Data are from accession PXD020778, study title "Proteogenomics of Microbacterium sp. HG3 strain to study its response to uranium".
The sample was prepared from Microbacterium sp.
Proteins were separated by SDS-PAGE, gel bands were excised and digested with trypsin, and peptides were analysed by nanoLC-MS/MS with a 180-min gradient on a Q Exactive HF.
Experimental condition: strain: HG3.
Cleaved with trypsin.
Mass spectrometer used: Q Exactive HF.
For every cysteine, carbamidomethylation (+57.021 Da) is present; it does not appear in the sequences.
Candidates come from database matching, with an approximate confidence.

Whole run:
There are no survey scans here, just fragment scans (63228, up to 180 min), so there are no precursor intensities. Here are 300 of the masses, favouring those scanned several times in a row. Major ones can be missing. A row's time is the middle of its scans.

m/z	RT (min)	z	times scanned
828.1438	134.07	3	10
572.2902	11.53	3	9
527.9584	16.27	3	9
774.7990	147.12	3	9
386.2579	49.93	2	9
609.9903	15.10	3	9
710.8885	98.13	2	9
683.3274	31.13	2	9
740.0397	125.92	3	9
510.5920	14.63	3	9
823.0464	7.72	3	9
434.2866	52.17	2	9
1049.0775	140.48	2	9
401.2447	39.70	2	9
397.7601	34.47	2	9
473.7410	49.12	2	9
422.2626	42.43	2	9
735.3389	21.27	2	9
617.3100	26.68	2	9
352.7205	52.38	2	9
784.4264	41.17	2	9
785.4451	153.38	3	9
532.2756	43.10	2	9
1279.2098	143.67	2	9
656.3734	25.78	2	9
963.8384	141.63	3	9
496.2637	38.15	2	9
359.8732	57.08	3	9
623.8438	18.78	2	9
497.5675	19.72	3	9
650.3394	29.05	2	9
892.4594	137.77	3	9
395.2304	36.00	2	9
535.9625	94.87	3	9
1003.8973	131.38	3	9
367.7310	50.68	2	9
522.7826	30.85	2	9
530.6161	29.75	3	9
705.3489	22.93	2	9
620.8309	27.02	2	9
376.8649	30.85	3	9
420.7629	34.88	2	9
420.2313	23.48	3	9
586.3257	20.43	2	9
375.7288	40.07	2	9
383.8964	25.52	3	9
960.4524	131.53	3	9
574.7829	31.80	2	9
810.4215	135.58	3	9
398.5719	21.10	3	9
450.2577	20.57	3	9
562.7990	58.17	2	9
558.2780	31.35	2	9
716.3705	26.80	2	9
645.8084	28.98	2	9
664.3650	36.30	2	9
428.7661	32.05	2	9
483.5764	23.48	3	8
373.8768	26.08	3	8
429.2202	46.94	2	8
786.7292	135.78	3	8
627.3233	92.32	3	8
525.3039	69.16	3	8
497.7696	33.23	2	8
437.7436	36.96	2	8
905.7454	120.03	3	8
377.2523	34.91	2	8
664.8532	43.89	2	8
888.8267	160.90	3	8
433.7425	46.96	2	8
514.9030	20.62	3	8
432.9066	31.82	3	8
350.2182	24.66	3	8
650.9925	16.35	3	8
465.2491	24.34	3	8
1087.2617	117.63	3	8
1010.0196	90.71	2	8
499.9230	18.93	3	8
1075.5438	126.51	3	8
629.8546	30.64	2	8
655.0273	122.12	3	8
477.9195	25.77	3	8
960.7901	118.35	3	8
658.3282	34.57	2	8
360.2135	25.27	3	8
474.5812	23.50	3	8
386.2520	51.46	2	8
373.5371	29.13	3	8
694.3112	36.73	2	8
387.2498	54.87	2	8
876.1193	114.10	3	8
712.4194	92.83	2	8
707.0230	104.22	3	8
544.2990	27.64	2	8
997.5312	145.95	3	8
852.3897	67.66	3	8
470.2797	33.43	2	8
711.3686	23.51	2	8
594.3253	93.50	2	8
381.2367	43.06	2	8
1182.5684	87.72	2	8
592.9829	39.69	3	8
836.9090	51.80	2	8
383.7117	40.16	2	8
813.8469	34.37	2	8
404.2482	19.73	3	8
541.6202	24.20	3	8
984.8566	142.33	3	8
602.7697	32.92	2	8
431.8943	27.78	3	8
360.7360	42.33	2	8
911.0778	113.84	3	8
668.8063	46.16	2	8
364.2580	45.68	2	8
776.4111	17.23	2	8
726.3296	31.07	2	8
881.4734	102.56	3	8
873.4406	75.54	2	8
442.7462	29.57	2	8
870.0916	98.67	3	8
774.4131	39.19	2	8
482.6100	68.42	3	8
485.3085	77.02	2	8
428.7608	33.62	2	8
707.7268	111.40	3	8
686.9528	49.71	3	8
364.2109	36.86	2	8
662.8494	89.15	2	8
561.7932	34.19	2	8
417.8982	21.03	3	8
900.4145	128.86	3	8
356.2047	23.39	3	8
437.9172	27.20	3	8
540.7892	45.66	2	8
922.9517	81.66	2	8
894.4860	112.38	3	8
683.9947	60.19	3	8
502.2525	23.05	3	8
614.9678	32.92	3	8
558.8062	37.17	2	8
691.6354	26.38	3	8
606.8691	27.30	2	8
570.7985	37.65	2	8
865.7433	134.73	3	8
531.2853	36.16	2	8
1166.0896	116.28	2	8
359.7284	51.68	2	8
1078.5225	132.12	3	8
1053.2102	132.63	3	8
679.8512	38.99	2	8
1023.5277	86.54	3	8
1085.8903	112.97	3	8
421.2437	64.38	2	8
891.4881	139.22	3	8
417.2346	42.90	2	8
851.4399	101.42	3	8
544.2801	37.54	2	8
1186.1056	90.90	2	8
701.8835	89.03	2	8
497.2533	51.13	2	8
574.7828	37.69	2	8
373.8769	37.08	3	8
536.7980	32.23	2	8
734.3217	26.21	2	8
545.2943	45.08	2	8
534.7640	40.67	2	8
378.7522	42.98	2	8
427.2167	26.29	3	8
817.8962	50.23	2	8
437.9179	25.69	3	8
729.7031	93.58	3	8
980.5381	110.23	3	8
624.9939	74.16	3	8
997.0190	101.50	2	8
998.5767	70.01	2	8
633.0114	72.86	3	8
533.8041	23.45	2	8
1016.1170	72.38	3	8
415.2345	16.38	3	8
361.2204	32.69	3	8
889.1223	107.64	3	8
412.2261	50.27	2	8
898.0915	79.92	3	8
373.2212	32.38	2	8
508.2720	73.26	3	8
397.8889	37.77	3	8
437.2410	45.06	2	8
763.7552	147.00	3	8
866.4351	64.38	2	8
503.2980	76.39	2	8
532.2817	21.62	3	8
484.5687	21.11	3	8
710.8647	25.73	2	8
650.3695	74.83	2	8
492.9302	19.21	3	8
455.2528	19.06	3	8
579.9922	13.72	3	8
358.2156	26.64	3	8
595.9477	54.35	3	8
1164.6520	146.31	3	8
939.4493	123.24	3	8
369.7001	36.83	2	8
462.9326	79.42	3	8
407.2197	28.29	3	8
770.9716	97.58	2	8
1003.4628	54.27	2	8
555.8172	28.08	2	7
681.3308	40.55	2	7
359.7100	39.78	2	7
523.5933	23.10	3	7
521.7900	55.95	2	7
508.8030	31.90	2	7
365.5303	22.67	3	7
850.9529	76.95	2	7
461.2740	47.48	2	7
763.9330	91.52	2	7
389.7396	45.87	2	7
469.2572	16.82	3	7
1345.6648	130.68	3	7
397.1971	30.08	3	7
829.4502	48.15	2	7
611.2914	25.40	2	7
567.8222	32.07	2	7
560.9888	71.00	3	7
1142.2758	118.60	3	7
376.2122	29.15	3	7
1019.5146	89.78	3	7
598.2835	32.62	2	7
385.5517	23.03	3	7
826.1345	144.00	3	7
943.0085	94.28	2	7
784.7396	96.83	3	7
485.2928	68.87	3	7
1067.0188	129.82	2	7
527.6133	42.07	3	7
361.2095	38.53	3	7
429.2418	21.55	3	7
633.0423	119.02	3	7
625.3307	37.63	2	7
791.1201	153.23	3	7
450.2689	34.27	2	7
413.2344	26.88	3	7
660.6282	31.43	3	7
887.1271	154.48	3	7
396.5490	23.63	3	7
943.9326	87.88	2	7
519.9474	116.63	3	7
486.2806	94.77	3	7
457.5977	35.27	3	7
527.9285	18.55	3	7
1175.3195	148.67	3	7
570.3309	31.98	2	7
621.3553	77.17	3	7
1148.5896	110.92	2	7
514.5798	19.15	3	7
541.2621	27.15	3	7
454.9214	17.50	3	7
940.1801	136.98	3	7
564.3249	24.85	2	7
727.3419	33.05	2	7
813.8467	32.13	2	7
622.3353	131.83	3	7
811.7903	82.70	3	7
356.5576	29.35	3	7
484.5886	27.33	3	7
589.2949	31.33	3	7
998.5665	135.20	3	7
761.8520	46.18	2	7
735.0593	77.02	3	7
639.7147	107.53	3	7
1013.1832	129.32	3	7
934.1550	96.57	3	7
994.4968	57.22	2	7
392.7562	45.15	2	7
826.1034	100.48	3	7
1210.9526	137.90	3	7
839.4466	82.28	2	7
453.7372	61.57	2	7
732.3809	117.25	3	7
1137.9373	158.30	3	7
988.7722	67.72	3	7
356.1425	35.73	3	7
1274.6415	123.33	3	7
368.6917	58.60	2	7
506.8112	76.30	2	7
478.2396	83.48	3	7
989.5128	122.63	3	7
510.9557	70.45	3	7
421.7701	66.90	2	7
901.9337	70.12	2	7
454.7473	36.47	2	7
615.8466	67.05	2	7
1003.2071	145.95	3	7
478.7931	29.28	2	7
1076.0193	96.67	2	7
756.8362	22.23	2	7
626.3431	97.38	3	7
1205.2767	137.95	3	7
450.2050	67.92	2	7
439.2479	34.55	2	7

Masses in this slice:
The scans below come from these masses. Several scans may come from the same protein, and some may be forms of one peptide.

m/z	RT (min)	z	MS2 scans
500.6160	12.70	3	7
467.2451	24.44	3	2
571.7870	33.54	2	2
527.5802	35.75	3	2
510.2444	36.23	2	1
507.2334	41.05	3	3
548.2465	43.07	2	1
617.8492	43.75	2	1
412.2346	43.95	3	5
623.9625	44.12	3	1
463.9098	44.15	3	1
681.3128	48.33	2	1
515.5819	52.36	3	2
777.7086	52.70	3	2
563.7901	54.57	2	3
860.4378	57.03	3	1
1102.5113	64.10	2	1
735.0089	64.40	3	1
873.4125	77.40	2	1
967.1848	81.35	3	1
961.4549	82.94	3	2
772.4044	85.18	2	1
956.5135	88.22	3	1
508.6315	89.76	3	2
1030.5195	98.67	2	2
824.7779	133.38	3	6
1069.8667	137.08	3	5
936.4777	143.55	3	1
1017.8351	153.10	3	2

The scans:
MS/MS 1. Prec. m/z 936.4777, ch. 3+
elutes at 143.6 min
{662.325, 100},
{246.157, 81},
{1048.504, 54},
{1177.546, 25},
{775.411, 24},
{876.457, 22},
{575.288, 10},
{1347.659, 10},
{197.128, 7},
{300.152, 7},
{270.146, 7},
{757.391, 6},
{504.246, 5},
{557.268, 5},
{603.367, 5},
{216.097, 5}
Labelled peaks:
246.157 → y2
662.325 → y6
876.457 → y8
1048.504 → y10
1177.546 → y11
1347.659 → y13
504.246 → b5
575.288 → b6
775.411 → b8
557.268 → b6-H2O
757.391 → b8-H2O
216.097 → internal SAG
Best hit: ALMTSALSDLVSLSAGLEGDTLPFGDAR, probable

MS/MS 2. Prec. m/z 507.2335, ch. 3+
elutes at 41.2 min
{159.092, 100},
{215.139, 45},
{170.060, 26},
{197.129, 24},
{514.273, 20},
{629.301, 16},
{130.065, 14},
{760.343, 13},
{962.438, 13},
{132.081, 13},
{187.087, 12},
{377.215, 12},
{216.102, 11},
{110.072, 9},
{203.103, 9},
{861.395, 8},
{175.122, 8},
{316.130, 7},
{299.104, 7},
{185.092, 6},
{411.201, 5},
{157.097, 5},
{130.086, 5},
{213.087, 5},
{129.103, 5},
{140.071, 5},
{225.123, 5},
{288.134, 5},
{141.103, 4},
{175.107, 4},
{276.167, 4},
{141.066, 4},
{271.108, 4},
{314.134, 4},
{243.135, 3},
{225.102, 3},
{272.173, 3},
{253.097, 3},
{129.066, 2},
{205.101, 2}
Labelled peaks:
175.122 → y1
276.167 → y2
377.215 → y3
514.273 → y4
629.301 → y5
861.395 → y7
962.438 → y8
243.135 → b2
225.123 → b2-H2O
411.201 → b3-H2O
215.139 → a2
760.343 → parent++
175.107 → internal TT-CO
185.092 → internal TT-H2O
203.103 → internal TT
288.134 → internal WE-CO
316.130 → internal WE
110.072 → imm H
159.092 → imm W
Best hit: ELWETTMDHTTR, confident

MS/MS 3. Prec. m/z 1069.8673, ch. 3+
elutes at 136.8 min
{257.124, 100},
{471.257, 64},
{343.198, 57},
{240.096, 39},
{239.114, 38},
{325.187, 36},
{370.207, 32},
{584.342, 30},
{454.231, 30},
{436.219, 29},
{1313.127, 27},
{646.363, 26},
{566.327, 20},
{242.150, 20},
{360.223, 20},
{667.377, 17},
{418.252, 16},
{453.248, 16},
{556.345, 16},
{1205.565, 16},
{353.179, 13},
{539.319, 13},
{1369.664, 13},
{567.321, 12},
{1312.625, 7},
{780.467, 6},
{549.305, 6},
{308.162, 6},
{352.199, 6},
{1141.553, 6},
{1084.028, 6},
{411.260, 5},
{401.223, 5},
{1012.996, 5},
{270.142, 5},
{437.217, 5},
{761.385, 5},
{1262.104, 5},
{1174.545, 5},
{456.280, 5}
Labelled peaks:
418.252 → y3
646.363 → y5
761.385 → y6
1205.565 → y22++
1262.104 → y23++
1312.625 → y24++
343.198 → b3
471.257 → b4
584.342 → b5
401.223 → y3-NH3
1174.545 → y10-NH3
325.187 → b3-H2O
453.248 → b4-H2O
454.231 → b4-NH3
566.327 → b5-H2O
667.377 → b6-H2O
780.467 → b7-H2O
556.345 → a5
242.150 → internal LQ
257.124 → internal QQ
370.207 → internal LQQ
456.280 → internal QITI
Best hit: TLQQITIEDAAAADEIFSVLMGEDVESRR, probable

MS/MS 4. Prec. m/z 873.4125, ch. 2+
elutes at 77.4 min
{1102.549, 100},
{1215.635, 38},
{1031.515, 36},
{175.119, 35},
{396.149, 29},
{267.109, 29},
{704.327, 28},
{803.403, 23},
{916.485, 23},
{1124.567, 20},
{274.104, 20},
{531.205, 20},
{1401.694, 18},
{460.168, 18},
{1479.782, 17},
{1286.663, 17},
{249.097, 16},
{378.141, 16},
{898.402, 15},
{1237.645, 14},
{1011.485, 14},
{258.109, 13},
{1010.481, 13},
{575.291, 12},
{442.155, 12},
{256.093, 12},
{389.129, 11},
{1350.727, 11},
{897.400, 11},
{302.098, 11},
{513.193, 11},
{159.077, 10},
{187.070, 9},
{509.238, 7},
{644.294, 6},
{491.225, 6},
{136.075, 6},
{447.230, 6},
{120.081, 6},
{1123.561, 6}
Labelled peaks:
175.119 → y1
447.230 → y4
575.291 → y5
704.327 → y6
803.403 → y7
916.485 → y8
1031.515 → y9
1102.549 → y10
1215.635 → y11
1286.663 → y12
1401.694 → y13
159.077 → b2
274.104 → b3
460.168 → b5
531.205 → b6
644.294 → b7
256.093 → b3-H2O
442.155 → b5-H2O
513.193 → b6-H2O
187.070 → internal DA
258.109 → internal EQ
302.098 → internal DAD
389.129 → internal SDAD
Best hit: ASDADAIADLVEQSGQR, probable

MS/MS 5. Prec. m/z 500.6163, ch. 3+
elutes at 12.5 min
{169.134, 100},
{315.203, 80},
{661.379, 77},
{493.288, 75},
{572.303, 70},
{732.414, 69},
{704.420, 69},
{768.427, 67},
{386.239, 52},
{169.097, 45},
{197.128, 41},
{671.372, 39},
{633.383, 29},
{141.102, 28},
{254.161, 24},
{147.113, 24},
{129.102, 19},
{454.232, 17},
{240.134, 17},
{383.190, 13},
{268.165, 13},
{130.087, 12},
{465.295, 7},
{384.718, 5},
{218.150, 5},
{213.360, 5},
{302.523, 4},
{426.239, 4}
Labelled peaks:
147.113 → y1
218.150 → y2
315.203 → y3
386.239 → y4
572.303 → y6
671.372 → y7
768.427 → y8
384.718 → y8++
254.161 → b2
493.288 → b5
661.379 → b7
732.414 → b8
129.102 → y1-H2O
130.087 → y1-NH3
465.295 → a5
633.383 → a7
704.420 → a8
141.102 → internal PA-CO
169.097 → internal PA
169.134 → internal PV-CO
197.128 → internal PV
240.134 → internal PAA
268.165 → internal APV
383.190 → internal PVAD
454.232 → internal PVADA
Best hit: PRPAAPAAPVADAPAK, probable

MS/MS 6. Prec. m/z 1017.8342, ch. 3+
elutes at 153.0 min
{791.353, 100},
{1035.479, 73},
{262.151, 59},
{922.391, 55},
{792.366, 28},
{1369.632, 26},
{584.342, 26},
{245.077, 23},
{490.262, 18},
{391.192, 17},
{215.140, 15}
Against scan 3, this peptide measures about 156.10 Da lighter. The peaks in common include that scan's b5. Shifted by that mass: scan 3's y3 to 262.151 (y2 here), y5 to 490.262 (y4 here).
Labelled peaks:
262.151 → y2
391.192 → y3
490.262 → y4
791.353 → y7
922.391 → y8
1035.479 → y9
215.140 → b2
584.342 → b5
245.077 → internal ED
Best hit: TLQQITIEDAAAADEIFSVLMGEDVESR, probable

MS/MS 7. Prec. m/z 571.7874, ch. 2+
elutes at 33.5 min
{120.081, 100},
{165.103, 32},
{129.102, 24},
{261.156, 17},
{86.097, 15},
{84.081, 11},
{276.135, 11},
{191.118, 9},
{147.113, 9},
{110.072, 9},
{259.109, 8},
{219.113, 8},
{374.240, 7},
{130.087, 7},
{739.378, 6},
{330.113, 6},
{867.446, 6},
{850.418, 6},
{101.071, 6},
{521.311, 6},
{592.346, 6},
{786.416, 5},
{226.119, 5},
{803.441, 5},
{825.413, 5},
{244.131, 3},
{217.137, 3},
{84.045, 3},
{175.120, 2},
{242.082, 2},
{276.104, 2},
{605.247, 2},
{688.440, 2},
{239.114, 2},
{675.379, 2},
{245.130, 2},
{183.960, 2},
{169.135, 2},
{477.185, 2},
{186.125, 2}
Labelled peaks:
147.113 → y1
261.156 → y2
374.240 → y3
521.311 → y4
592.346 → y5
739.378 → y6
867.446 → y7
276.135 → b2
129.102 → y1-H2O
130.087 → y1-NH3
244.131 → y2-NH3
675.379 → y6-CH4SO
803.441 → y7-CH4SO
850.418 → y7-NH3
259.109 → b2-NH3
605.247 → b5-NH3
191.118 → internal AF-CO
219.113 → internal AF
276.104 → internal QM[+15.9949]
84.045 → imm Q-NH3
84.081 → imm K-NH3
86.097 → imm L/I
101.071 → imm Q
120.081 → imm F
Best hit: FQQM[+15.9949]AFLNK, confident

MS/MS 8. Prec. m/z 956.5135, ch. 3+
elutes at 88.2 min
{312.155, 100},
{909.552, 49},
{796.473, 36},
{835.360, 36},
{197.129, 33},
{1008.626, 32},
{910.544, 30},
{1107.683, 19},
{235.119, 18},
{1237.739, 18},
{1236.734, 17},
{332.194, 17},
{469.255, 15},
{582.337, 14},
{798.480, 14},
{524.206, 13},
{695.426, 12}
Labelled peaks:
332.194 → y4
469.255 → y5
582.337 → y6
695.426 → y7
796.473 → y8
909.552 → y9
1008.626 → y10
1107.683 → y11
1236.734 → y12
197.129 → internal PV
235.119 → internal PH
312.155 → internal PVD
1237.739 → y12 M+1
Best hit: GIPVDPHSSDPNKSTVEVVLTILHAGGK, probable

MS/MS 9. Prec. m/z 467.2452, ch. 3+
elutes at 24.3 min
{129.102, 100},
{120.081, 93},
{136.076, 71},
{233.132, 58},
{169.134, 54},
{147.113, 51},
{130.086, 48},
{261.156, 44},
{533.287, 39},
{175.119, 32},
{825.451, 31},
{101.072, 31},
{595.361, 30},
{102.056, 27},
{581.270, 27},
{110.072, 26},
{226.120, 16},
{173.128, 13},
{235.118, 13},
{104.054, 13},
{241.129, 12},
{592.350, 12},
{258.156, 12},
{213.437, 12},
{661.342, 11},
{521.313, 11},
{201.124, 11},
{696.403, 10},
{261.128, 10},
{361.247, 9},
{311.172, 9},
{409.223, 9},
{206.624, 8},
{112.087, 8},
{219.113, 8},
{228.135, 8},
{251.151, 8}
Against scan 7, this peptide measures about 257.15 Da heavier. Recurring here: that scan's y1, y2, y4 and y5. Shifted by that mass: that scan's b2 to 533.287 (b4 here).
Labelled peaks:
147.113 → y1
261.156 → y2
521.313 → y4
592.350 → y5
258.156 → b2
533.287 → b4
661.342 → b5
129.102 → y1-H2O
130.086 → y1-NH3
241.129 → b2-NH3
101.072 → imm Q
104.054 → imm M
112.087 → imm R-NH3
120.081 → imm F
Best hit: TRFQQM[+15.9949]AFLNK, confident

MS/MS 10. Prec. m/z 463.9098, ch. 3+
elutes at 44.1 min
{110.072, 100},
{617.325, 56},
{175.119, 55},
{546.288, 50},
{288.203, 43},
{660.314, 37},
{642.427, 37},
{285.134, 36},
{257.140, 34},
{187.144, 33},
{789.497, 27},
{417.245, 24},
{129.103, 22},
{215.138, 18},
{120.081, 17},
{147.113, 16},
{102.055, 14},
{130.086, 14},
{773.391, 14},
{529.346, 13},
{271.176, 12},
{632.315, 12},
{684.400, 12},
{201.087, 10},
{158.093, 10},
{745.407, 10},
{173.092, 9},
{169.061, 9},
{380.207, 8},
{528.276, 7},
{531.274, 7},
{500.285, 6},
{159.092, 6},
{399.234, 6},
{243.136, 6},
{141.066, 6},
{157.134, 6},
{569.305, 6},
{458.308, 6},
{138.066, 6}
Labelled peaks:
175.119 → y1
288.203 → y2
417.245 → y3
546.288 → y4
617.325 → y5
215.138 → b2
500.285 → b4
660.314 → b5
773.391 → b6
158.093 → y1-NH3
271.176 → y2-NH3
399.234 → y3-H2O
528.276 → y4-H2O
187.144 → a2
632.315 → a5
745.407 → a6
173.092 → internal AE-CO
201.087 → internal AE
243.136 → internal EL
102.055 → imm E
Best hit: TLRECLAEELR, confident
Probably co-isolated: HFIAGLLR/2 at m/z 463.78, with b2 285.134, y4 458.308, y5 529.346, y6 642.427, y7 789.497

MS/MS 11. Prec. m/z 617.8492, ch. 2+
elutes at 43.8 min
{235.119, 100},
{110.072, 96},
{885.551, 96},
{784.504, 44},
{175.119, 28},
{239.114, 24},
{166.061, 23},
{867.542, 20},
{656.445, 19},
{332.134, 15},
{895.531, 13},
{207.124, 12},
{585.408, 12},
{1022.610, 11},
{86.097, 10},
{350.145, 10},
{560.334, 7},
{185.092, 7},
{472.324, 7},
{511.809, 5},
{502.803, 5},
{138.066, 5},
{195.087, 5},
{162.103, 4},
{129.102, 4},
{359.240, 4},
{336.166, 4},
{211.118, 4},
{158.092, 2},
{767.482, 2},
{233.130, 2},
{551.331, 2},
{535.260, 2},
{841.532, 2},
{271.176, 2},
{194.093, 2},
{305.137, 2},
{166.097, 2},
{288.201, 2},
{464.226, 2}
Labelled peaks:
175.119 → y1
288.201 → y2
359.240 → y3
472.324 → y4
585.408 → y5
656.445 → y6
784.504 → y7
885.551 → y8
1022.610 → y9
511.809 → y9++
560.334 → y10++
350.145 → b3
158.092 → y1-NH3
271.176 → y2-NH3
767.482 → y7-NH3
867.542 → y8-H2O
502.803 → y9-H2O++
551.331 → y10-H2O++
332.134 → b3-H2O
185.092 → a2
207.124 → internal PH-CO
211.118 → internal HT-CO
235.119 → internal PH
239.114 → internal HT
336.166 → internal PHT
464.226 → internal PHTQ
535.260 → internal PHTQA
86.097 → imm L/I
110.072 → imm H
Best hit: DPHTQAILALR, confident

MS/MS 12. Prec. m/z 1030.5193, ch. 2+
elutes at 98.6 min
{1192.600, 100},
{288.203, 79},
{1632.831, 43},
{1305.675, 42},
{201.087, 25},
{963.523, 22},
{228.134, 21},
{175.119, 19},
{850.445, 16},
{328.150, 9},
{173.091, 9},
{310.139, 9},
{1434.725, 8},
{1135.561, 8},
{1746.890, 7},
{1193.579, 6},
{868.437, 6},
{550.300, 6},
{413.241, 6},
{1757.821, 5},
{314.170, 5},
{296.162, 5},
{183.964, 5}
Labelled peaks:
175.119 → y1
288.203 → y2
550.300 → y4
850.445 → y8
963.523 → y9
1135.561 → y11
1192.600 → y12
1305.675 → y13
1434.725 → y14
1632.831 → y16
1746.890 → y17
201.087 → b2
314.170 → b3
868.437 → b8
296.162 → b3-H2O
1193.579 → b12-NH3
173.091 → a2
228.134 → internal IN
310.139 → internal PTE-H2O
328.150 → internal PTE
Best hit: EAINPTEIGGDISGGVFDIR, confident

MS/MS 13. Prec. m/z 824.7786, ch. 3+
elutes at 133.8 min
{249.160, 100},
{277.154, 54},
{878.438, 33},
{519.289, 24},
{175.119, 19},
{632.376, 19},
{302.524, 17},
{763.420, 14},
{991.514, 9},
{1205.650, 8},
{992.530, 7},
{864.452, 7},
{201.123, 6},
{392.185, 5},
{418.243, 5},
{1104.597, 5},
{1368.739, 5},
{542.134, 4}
Labelled peaks:
175.119 → y1
418.243 → y4
519.289 → y5
632.376 → y6
763.420 → y7
878.438 → y8
991.514 → y9
1104.597 → y10
277.154 → b2
1368.739 → b12
249.160 → a2
392.185 → internal YLD
Best hit: IYLDPLRPGVEDLLDMITSGVR, probable

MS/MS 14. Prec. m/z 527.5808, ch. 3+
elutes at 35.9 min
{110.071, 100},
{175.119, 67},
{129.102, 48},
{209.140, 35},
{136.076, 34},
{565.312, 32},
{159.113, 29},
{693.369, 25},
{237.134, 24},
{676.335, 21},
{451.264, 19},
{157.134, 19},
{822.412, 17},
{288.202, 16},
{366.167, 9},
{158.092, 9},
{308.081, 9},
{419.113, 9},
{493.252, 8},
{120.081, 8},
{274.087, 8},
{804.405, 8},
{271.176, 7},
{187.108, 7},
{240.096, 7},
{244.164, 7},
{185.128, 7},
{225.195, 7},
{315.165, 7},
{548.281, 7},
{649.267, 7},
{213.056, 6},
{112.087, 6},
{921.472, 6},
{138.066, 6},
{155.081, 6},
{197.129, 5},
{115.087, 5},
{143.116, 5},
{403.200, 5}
Labelled peaks: no ion series assigned
Best hit: not identified

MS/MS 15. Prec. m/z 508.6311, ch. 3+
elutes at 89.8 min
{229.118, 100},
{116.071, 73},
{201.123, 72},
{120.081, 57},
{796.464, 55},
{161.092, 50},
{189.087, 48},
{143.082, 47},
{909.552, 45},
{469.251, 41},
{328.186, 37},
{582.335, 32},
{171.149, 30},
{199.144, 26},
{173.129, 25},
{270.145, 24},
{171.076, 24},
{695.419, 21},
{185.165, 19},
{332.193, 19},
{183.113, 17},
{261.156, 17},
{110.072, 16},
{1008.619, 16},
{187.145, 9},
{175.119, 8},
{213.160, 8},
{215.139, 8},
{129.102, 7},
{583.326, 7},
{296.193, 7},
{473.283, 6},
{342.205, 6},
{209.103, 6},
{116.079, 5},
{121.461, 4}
Relative to scan 8, this peptide measures about 1343.65 Da lighter. Recurring here: scan 8's y4, y5, y6, y7, y8, y9 and y10.
Labelled peaks:
261.156 → y3
332.193 → y4
469.251 → y5
582.335 → y6
695.419 → y7
796.464 → y8
909.552 → y9
1008.619 → y10
189.087 → b2
129.102 → y1-H2O
171.076 → b2-H2O
270.145 → b3-H2O
161.092 → a2
171.149 → internal VV-CO
173.129 → internal TV-CO
183.113 → internal TV-H2O
185.165 → internal VL-CO
187.145 → internal LT-CO
199.144 → internal VV
201.123 → internal TV
209.103 → internal HA
213.160 → internal VL
215.139 → internal LT
229.118 → internal VE
328.186 → internal VEV
110.072 → imm H
Best hit: STVEVVLTILHAGGK, confident

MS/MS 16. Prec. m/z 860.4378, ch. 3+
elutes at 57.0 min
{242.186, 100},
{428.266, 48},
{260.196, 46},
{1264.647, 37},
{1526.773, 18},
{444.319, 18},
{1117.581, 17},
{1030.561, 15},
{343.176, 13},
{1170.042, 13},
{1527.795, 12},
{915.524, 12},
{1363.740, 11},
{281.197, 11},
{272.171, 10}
Labelled peaks:
260.196 → y2
444.319 → y4
915.524 → y8
1030.561 → y9
1117.581 → y10
1264.647 → y11
1363.740 → y12
1526.773 → y13
242.186 → b2
428.266 → b3
Best hit: LKWSNSAHEYVFSDAERDALLK, probable

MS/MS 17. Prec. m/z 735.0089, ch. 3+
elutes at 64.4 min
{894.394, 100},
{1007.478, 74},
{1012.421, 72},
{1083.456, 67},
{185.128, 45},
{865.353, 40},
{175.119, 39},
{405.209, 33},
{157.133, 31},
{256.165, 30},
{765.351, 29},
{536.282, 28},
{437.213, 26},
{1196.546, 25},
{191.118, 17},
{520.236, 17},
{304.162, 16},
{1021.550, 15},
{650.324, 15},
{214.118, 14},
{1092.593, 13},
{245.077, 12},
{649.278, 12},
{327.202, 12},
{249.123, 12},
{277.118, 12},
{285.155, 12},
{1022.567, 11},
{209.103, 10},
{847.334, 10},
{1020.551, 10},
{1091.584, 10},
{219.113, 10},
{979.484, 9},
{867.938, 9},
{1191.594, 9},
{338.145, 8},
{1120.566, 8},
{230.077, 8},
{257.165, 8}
Labelled peaks:
175.119 → y1
304.162 → y2
405.209 → y3
520.236 → y4
649.278 → y5
865.353 → y7
1012.421 → y8
1083.456 → y9
1196.546 → y10
209.103 → b2
338.145 → b3
437.213 → b4
219.113 → b4++
536.282 → b5
650.324 → b6
765.351 → b7
894.394 → b8
1007.478 → b9
1120.566 → b10
1191.594 → b11
847.334 → y7-H2O
979.484 → a9
157.133 → internal IA-CO
185.128 → internal IA
214.118 → internal VN
230.077 → internal ND
245.077 → internal DE
249.123 → internal FE-CO
277.118 → internal FE
Best hit: HAEVVNDEIIAFESEDTER, confident

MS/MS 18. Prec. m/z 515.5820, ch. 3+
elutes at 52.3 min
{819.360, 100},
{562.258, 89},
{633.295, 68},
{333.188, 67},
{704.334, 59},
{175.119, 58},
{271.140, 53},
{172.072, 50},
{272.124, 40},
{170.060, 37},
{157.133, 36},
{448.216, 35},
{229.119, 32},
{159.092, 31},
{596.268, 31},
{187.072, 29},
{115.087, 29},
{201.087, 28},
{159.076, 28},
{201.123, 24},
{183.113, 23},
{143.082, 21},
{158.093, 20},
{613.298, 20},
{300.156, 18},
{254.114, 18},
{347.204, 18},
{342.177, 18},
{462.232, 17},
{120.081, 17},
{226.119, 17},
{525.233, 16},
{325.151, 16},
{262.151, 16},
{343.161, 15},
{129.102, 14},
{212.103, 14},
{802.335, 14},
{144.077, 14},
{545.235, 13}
Labelled peaks:
175.119 → y1
262.151 → y2
333.188 → y3
448.216 → y4
562.258 → y5
633.295 → y6
704.334 → y7
819.360 → y8
172.072 → b2
271.140 → b3
342.177 → b4
613.298 → b7
158.093 → y1-NH3
545.235 → y5-NH3
802.335 → y8-NH3
254.114 → b3-NH3
325.151 → b4-NH3
525.233 → b6-NH3
596.268 → b7-NH3
144.077 → a2
115.087 → internal AA-CO
143.082 → internal AA
159.076 → internal AS
187.072 → internal DA
201.087 → internal AE
201.123 → internal ID-CO
229.119 → internal ID
272.124 → internal AEA
300.156 → internal VAE
343.161 → internal AEAA
Best hit: NGVAEAAIDAANDASR, confident

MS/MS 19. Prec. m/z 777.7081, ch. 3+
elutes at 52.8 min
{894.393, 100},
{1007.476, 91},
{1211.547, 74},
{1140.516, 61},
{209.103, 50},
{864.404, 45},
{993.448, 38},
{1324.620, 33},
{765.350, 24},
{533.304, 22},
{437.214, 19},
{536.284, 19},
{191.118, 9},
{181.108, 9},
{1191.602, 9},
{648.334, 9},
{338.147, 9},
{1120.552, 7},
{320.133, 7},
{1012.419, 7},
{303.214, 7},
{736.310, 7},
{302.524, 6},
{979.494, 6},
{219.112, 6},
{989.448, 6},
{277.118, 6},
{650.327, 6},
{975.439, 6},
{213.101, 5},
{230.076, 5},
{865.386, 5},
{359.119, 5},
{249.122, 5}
Against scan 17, this peptide measures about 128.10 Da heavier. The peaks in common include that scan's b4++, b5, b6, b7, b8, b9, b10 and b11. Shifted by that mass: that scan's y1 to 303.214 (y2 here), y3 to 533.304 (y4 here), y4 to 648.334 (y5 here), y7 to 993.448 (y8 here), y8 to 1140.516 (y9 here).
Labelled peaks:
303.214 → y2
533.304 → y4
648.334 → y5
864.404 → y7
993.448 → y8
1140.516 → y9
1211.547 → y10
1324.620 → y11
209.103 → b2
338.147 → b3
437.214 → b4
219.112 → b4++
536.284 → b5
650.327 → b6
765.350 → b7
894.393 → b8
1007.476 → b9
1120.552 → b10
1191.602 → b11
975.439 → y8-H2O
320.133 → b3-H2O
181.108 → a2
230.076 → internal ND
249.122 → internal FE-CO
277.118 → internal FE
359.119 → internal NDE
Best hit: HAEVVNDEIIAFESEDTERK, confident

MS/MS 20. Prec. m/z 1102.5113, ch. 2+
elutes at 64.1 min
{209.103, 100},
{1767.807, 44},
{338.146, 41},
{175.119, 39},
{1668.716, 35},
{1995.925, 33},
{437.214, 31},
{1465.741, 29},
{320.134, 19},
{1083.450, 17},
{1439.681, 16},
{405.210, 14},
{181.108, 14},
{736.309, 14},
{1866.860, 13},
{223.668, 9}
Compared with scan 17, this peptide measures about 1.00 Da heavier. Shared peaks include that scan's b2, b3, b4, y1, y3 and y9.
Labelled peaks:
175.119 → y1
405.210 → y3
736.309 → y6
1083.450 → y9
1668.716 → y14
1767.807 → y15
1866.860 → y16
1995.925 → y17
209.103 → b2
338.146 → b3
437.214 → b4
320.134 → b3-H2O
181.108 → a2
Best hit: HAEVVN[+0.9840]DEIIAFESEDTER, possible; or HAEVVNDEIIAFESEDTER selected as M+1, unlikely

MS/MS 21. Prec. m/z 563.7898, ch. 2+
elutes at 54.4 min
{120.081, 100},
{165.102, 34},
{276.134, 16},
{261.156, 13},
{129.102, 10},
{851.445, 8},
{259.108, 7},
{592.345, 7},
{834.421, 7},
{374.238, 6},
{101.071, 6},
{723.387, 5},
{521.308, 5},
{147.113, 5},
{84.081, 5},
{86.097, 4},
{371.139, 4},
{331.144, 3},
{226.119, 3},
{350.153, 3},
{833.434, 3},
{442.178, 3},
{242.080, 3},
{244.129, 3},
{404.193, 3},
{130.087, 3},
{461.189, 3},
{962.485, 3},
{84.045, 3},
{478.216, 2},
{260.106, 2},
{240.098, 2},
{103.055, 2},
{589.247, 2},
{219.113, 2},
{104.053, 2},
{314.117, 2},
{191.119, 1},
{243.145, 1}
Compared with scan 7, this peptide measures about 16.00 Da lighter. Recurring here: that scan's b2, y1, y2, y3, y4 and y5. Moved by the same mass: scan 7's y6 to 723.387, y7 to 851.445.
Labelled peaks:
147.113 → y1
261.156 → y2
374.238 → y3
521.308 → y4
592.345 → y5
723.387 → y6
851.445 → y7
276.134 → b2
404.193 → b3
129.102 → y1-H2O
130.087 → y1-NH3
243.145 → y2-H2O
244.129 → y2-NH3
834.421 → y7-NH3
962.485 → y8-NH3
259.108 → b2-NH3
589.247 → b5-NH3
191.119 → internal AF-CO
219.113 → internal AF
260.106 → internal QM
331.144 → internal QMA
350.153 → internal MAF
478.216 → internal QMAF
84.045 → imm Q-NH3
84.081 → imm K-NH3
86.097 → imm L/I
101.071 → imm Q
104.053 → imm M
120.081 → imm F
Best hit: FQQMAFLNK, confident

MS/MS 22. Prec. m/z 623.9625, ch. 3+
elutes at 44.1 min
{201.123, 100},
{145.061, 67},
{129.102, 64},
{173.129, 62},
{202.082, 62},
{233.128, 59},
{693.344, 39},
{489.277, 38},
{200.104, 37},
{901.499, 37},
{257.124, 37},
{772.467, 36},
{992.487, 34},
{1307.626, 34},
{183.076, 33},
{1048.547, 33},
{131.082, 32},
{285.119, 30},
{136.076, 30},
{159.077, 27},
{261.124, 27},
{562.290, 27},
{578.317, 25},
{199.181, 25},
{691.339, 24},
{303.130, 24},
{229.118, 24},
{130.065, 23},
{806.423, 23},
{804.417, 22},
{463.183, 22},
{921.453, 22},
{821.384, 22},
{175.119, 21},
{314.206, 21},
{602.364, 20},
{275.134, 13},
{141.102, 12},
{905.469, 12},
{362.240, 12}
Labelled peaks:
362.240 → y3
578.317 → y5
693.344 → y6
806.423 → y7
921.453 → y8
992.487 → y9
1307.626 → y12
145.061 → b2
202.082 → b3
303.130 → b4
129.102 → y1-H2O
285.119 → b4-H2O
275.134 → a4
463.183 → internal PYSD
136.076 → imm Y
Best hit: SGGTPYSDLADIDTDKSK, confident

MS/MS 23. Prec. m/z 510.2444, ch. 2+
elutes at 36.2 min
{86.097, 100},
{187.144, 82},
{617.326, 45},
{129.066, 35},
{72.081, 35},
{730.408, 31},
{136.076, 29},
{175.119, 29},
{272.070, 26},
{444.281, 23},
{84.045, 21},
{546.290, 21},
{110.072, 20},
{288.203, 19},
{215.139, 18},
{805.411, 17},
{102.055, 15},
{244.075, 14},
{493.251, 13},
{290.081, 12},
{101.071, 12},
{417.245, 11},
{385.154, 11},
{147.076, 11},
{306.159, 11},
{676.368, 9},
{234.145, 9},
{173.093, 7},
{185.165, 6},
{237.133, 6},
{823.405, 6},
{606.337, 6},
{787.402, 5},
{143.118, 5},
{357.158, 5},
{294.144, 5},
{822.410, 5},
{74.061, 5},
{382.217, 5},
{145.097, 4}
Relative to scan 10, this peptide measures about 370.23 Da lighter. Recurring here: scan 10's y1, y2, y3, y4 and y5. Moved by the same mass: that scan's b5 to 290.081 (b2 here).
Labelled peaks:
175.119 → y1
288.203 → y2
417.245 → y3
546.290 → y4
617.326 → y5
730.408 → y6
290.081 → b2
272.070 → b2-H2O
385.154 → b3-H2O
102.055 → a1
84.045 → imm E-H2O
86.097 → imm L/I
Best hit: ECLAEELR, confident

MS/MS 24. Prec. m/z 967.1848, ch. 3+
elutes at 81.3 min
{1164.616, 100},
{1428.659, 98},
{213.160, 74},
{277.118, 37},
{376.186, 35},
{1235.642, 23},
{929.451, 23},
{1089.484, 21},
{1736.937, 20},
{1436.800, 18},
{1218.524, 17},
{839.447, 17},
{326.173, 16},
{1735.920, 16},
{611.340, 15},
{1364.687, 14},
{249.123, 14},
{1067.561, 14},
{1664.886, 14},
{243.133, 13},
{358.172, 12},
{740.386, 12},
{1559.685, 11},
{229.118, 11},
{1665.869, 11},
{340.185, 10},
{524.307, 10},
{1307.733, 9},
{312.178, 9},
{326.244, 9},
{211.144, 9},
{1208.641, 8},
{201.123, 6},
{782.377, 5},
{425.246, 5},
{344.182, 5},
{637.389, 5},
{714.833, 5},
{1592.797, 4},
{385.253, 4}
Labelled peaks:
312.178 → y2
611.340 → y4
740.386 → y5
839.447 → y6
1067.561 → y8
1164.616 → y9
1235.642 → y10
1364.687 → y11
1592.797 → y13
213.160 → b2
326.244 → b3
1307.733 → b12
1664.886 → b15
1735.920 → b16
637.389 → b6-H2O
201.123 → internal TV
229.118 → internal EV
243.133 → internal IE
326.173 → internal PVE
344.182 → internal IET
1736.937 → b16 M+1
Best hit: IVIETVNPGREVEVEAPVEVEWLHR, confident
Probably co-isolated: EFVMPLECPECGTPLR/2 at m/z 967.94, with b2 277.118, b3 376.186, y3 385.253, y8 929.451, y9 1089.484, y10 1218.524, y12 1428.659

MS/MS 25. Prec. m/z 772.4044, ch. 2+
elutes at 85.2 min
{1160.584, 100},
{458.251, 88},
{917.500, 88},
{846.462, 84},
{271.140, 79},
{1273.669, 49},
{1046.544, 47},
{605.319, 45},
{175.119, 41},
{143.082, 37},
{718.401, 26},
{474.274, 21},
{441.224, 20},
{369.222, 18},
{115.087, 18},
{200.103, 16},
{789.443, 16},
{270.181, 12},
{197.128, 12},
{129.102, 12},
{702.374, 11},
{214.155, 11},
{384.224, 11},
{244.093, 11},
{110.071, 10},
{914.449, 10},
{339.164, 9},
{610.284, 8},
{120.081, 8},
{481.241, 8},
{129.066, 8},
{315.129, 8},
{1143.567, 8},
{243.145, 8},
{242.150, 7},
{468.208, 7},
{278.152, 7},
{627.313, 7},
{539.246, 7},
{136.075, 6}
Labelled peaks:
175.119 → y1
458.251 → y3
605.319 → y4
718.401 → y5
789.443 → y6
846.462 → y7
917.500 → y8
1046.544 → y9
1160.584 → y10
1273.669 → y11
143.082 → b2
271.140 → b3
384.224 → b4
627.313 → b6
441.224 → y3-NH3
1143.567 → y10-NH3
481.241 → b5-NH3
610.284 → b6-NH3
115.087 → a2
243.145 → a3
129.066 → internal AG
200.103 → internal AQ
214.155 → internal QL-CO
242.150 → internal QL
244.093 → internal NE
315.129 → internal NEA
120.081 → imm F
Best hit: AAQLNEAGALFPWR, confident

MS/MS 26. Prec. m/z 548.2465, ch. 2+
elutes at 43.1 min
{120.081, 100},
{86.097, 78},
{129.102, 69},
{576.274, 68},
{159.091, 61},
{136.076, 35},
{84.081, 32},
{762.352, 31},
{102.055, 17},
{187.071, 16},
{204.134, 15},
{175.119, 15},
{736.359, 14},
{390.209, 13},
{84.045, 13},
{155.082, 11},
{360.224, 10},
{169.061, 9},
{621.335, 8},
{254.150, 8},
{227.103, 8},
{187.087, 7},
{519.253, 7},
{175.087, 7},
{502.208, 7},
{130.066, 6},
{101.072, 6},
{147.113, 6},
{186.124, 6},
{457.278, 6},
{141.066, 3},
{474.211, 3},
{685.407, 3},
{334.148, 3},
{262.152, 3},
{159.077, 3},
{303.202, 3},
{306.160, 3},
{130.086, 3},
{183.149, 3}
Labelled peaks:
175.119 → y1
262.152 → y2
390.209 → y3
519.253 → y4
576.274 → y5
762.352 → y6
187.071 → b2
169.061 → b2-H2O
502.208 → b4-H2O
102.055 → a1
159.077 → a2
84.045 → imm E-H2O
101.072 → imm Q
120.081 → imm F
159.091 → imm W
Best hit: EGFWGEQSR, confident

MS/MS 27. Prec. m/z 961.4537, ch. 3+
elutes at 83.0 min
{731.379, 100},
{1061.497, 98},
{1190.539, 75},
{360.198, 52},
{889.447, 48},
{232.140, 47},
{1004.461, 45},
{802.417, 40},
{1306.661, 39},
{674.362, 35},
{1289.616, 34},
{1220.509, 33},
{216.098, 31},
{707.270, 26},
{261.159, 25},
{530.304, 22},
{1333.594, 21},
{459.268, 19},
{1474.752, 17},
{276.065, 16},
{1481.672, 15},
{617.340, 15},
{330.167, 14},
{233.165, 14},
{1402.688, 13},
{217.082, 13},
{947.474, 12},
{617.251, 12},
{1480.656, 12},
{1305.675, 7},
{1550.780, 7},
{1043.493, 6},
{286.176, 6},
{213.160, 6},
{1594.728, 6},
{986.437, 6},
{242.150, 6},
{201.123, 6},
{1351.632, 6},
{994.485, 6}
Labelled peaks:
232.140 → y2
360.198 → y3
459.268 → y4
530.304 → y5
617.340 → y6
674.362 → y7
731.379 → y8
802.417 → y9
889.447 → y10
1061.497 → y12
1190.539 → y13
1289.616 → y14
1402.688 → y15
276.065 → b2
707.270 → b6
1220.509 → b11
1333.594 → b12
1480.656 → b13
1043.493 → y12-H2O
201.123 → internal SI
213.160 → internal LV
216.098 → internal SAG
217.082 → internal SE
233.165 → internal IF-CO
261.159 → internal IF
330.167 → internal ISE
Best hit: DCTSKDPSISEIFLVEGDSAGGSAVQGR, confident

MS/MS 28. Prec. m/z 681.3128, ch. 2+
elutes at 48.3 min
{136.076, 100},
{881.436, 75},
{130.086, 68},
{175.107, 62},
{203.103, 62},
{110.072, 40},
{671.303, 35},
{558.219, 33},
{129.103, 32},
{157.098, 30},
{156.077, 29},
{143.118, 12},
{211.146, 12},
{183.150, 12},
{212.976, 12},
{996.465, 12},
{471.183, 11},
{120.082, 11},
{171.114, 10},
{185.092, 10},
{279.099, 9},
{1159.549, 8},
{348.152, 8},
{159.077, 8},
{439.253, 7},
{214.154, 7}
Labelled peaks:
156.077 → y1
471.183 → y4
558.219 → y5
671.303 → y6
881.436 → y8
996.465 → y9
203.103 → b2
185.092 → b2-H2O
348.152 → b3-H2O
175.107 → a2
183.150 → internal PI-CO
211.146 → internal PI
279.099 → internal YD
439.253 → internal DPIL
110.072 → imm H
136.076 → imm Y
Best hit: TTYDPILSGEEH, confident

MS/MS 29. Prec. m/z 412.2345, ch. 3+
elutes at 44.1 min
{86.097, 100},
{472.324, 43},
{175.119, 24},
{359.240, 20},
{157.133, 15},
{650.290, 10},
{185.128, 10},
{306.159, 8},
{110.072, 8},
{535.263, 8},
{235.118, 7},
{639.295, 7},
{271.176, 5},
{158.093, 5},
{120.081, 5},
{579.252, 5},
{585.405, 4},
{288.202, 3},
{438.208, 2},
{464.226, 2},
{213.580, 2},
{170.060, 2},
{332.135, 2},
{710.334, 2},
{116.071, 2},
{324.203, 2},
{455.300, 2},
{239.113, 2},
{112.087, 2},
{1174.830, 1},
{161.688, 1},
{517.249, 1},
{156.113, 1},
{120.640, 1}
The same neutral mass as scan 11, at another charge and at about the same time. Shared peaks include scan 11's y1, y2, y3, y4 and y5.
Labelled peaks:
175.119 → y1
288.202 → y2
359.240 → y3
472.324 → y4
585.405 → y5
579.252 → b5
650.290 → b6
158.093 → y1-NH3
271.176 → y2-NH3
455.300 → y4-NH3
332.135 → b3-H2O
157.133 → internal AI-CO
185.128 → internal AI
235.118 → internal PH
239.113 → internal HT
438.208 → internal HTQA
464.226 → internal PHTQ
535.263 → internal PHTQA
86.097 → imm L/I
110.072 → imm H
112.087 → imm R-NH3
Best hit: DPHTQAILALR, confident

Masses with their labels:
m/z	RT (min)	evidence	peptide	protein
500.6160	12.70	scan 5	PRPAAPAAPVADAPAK	-
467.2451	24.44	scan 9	TRFQQM[+15.9949]AFLNK	gyrB
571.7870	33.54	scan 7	FQQM[+15.9949]AFLNK	gyrB
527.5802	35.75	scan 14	not assigned	-
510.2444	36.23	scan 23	ECLAEELR	Glucose-6-phosphate dehydrogenase assembly protein OpcA (A0ACD4BA87)
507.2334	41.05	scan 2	ELWETTMDHTTR	gyrB
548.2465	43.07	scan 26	EGFWGEQSR	-
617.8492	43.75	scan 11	DPHTQAILALR	gyrB
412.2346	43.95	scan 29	DPHTQAILALR	gyrB
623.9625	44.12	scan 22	SGGTPYSDLADIDTDKSK	-
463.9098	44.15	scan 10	TLRECLAEELR	Glucose-6-phosphate dehydrogenase assembly protein OpcA (A0ACD4BA87)
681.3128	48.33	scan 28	TTYDPILSGEEH	-
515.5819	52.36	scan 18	NGVAEAAIDAANDASR	Glucose-6-phosphate dehydrogenase assembly protein OpcA (A0ACD4BA87)
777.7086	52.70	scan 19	HAEVVNDEIIAFESEDTERK	gyrB
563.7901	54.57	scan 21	FQQMAFLNK	gyrB
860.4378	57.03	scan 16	LKWSNSAHEYVFSDAERDALLK	gyrB
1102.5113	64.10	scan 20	HAEVVN[+0.9840]DEIIAFESEDTER (uncertain)	gyrB
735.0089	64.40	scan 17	HAEVVNDEIIAFESEDTER	gyrB
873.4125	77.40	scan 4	ASDADAIADLVEQSGQR	-
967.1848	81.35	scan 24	IVIETVNPGREVEVEAPVEVEWLHR	-
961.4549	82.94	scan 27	DCTSKDPSISEIFLVEGDSAGGSAVQGR	gyrB
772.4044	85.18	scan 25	AAQLNEAGALFPWR	-
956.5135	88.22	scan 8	GIPVDPHSSDPNKSTVEVVLTILHAGGK	gyrB
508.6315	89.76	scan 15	STVEVVLTILHAGGK	gyrB
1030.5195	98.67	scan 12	EAINPTEIGGDISGGVFDIR	-
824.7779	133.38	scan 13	IYLDPLRPGVEDLLDMITSGVR	-
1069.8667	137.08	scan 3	TLQQITIEDAAAADEIFSVLMGEDVESRR	gyrB
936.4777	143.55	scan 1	ALMTSALSDLVSLSAGLEGDTLPFGDAR	-
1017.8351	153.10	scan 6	TLQQITIEDAAAADEIFSVLMGEDVESR	gyrB

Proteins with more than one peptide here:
- Scans 2, 3, 6, 7, 8, 9, 11, 15, 16, 17, 19, 20, 21, 27 and 29: 12 peptides of DNA gyrase subunit B (gyrB, A0AAD3X1S0, Microbacterium maritypicum). These scans cover residues 82-109, 196-206, 256-275, 435-473, 562-583 and 611-651 of its 666 residues.
- Scans 10, 18 and 23: 3 peptides of Glucose-6-phosphate dehydrogenase assembly protein OpcA (NMQ05_08020, A0ACD4BA87, Microbacterium maritypicum). These scans cover residues 41-56 and 275-285 of its 311 residues.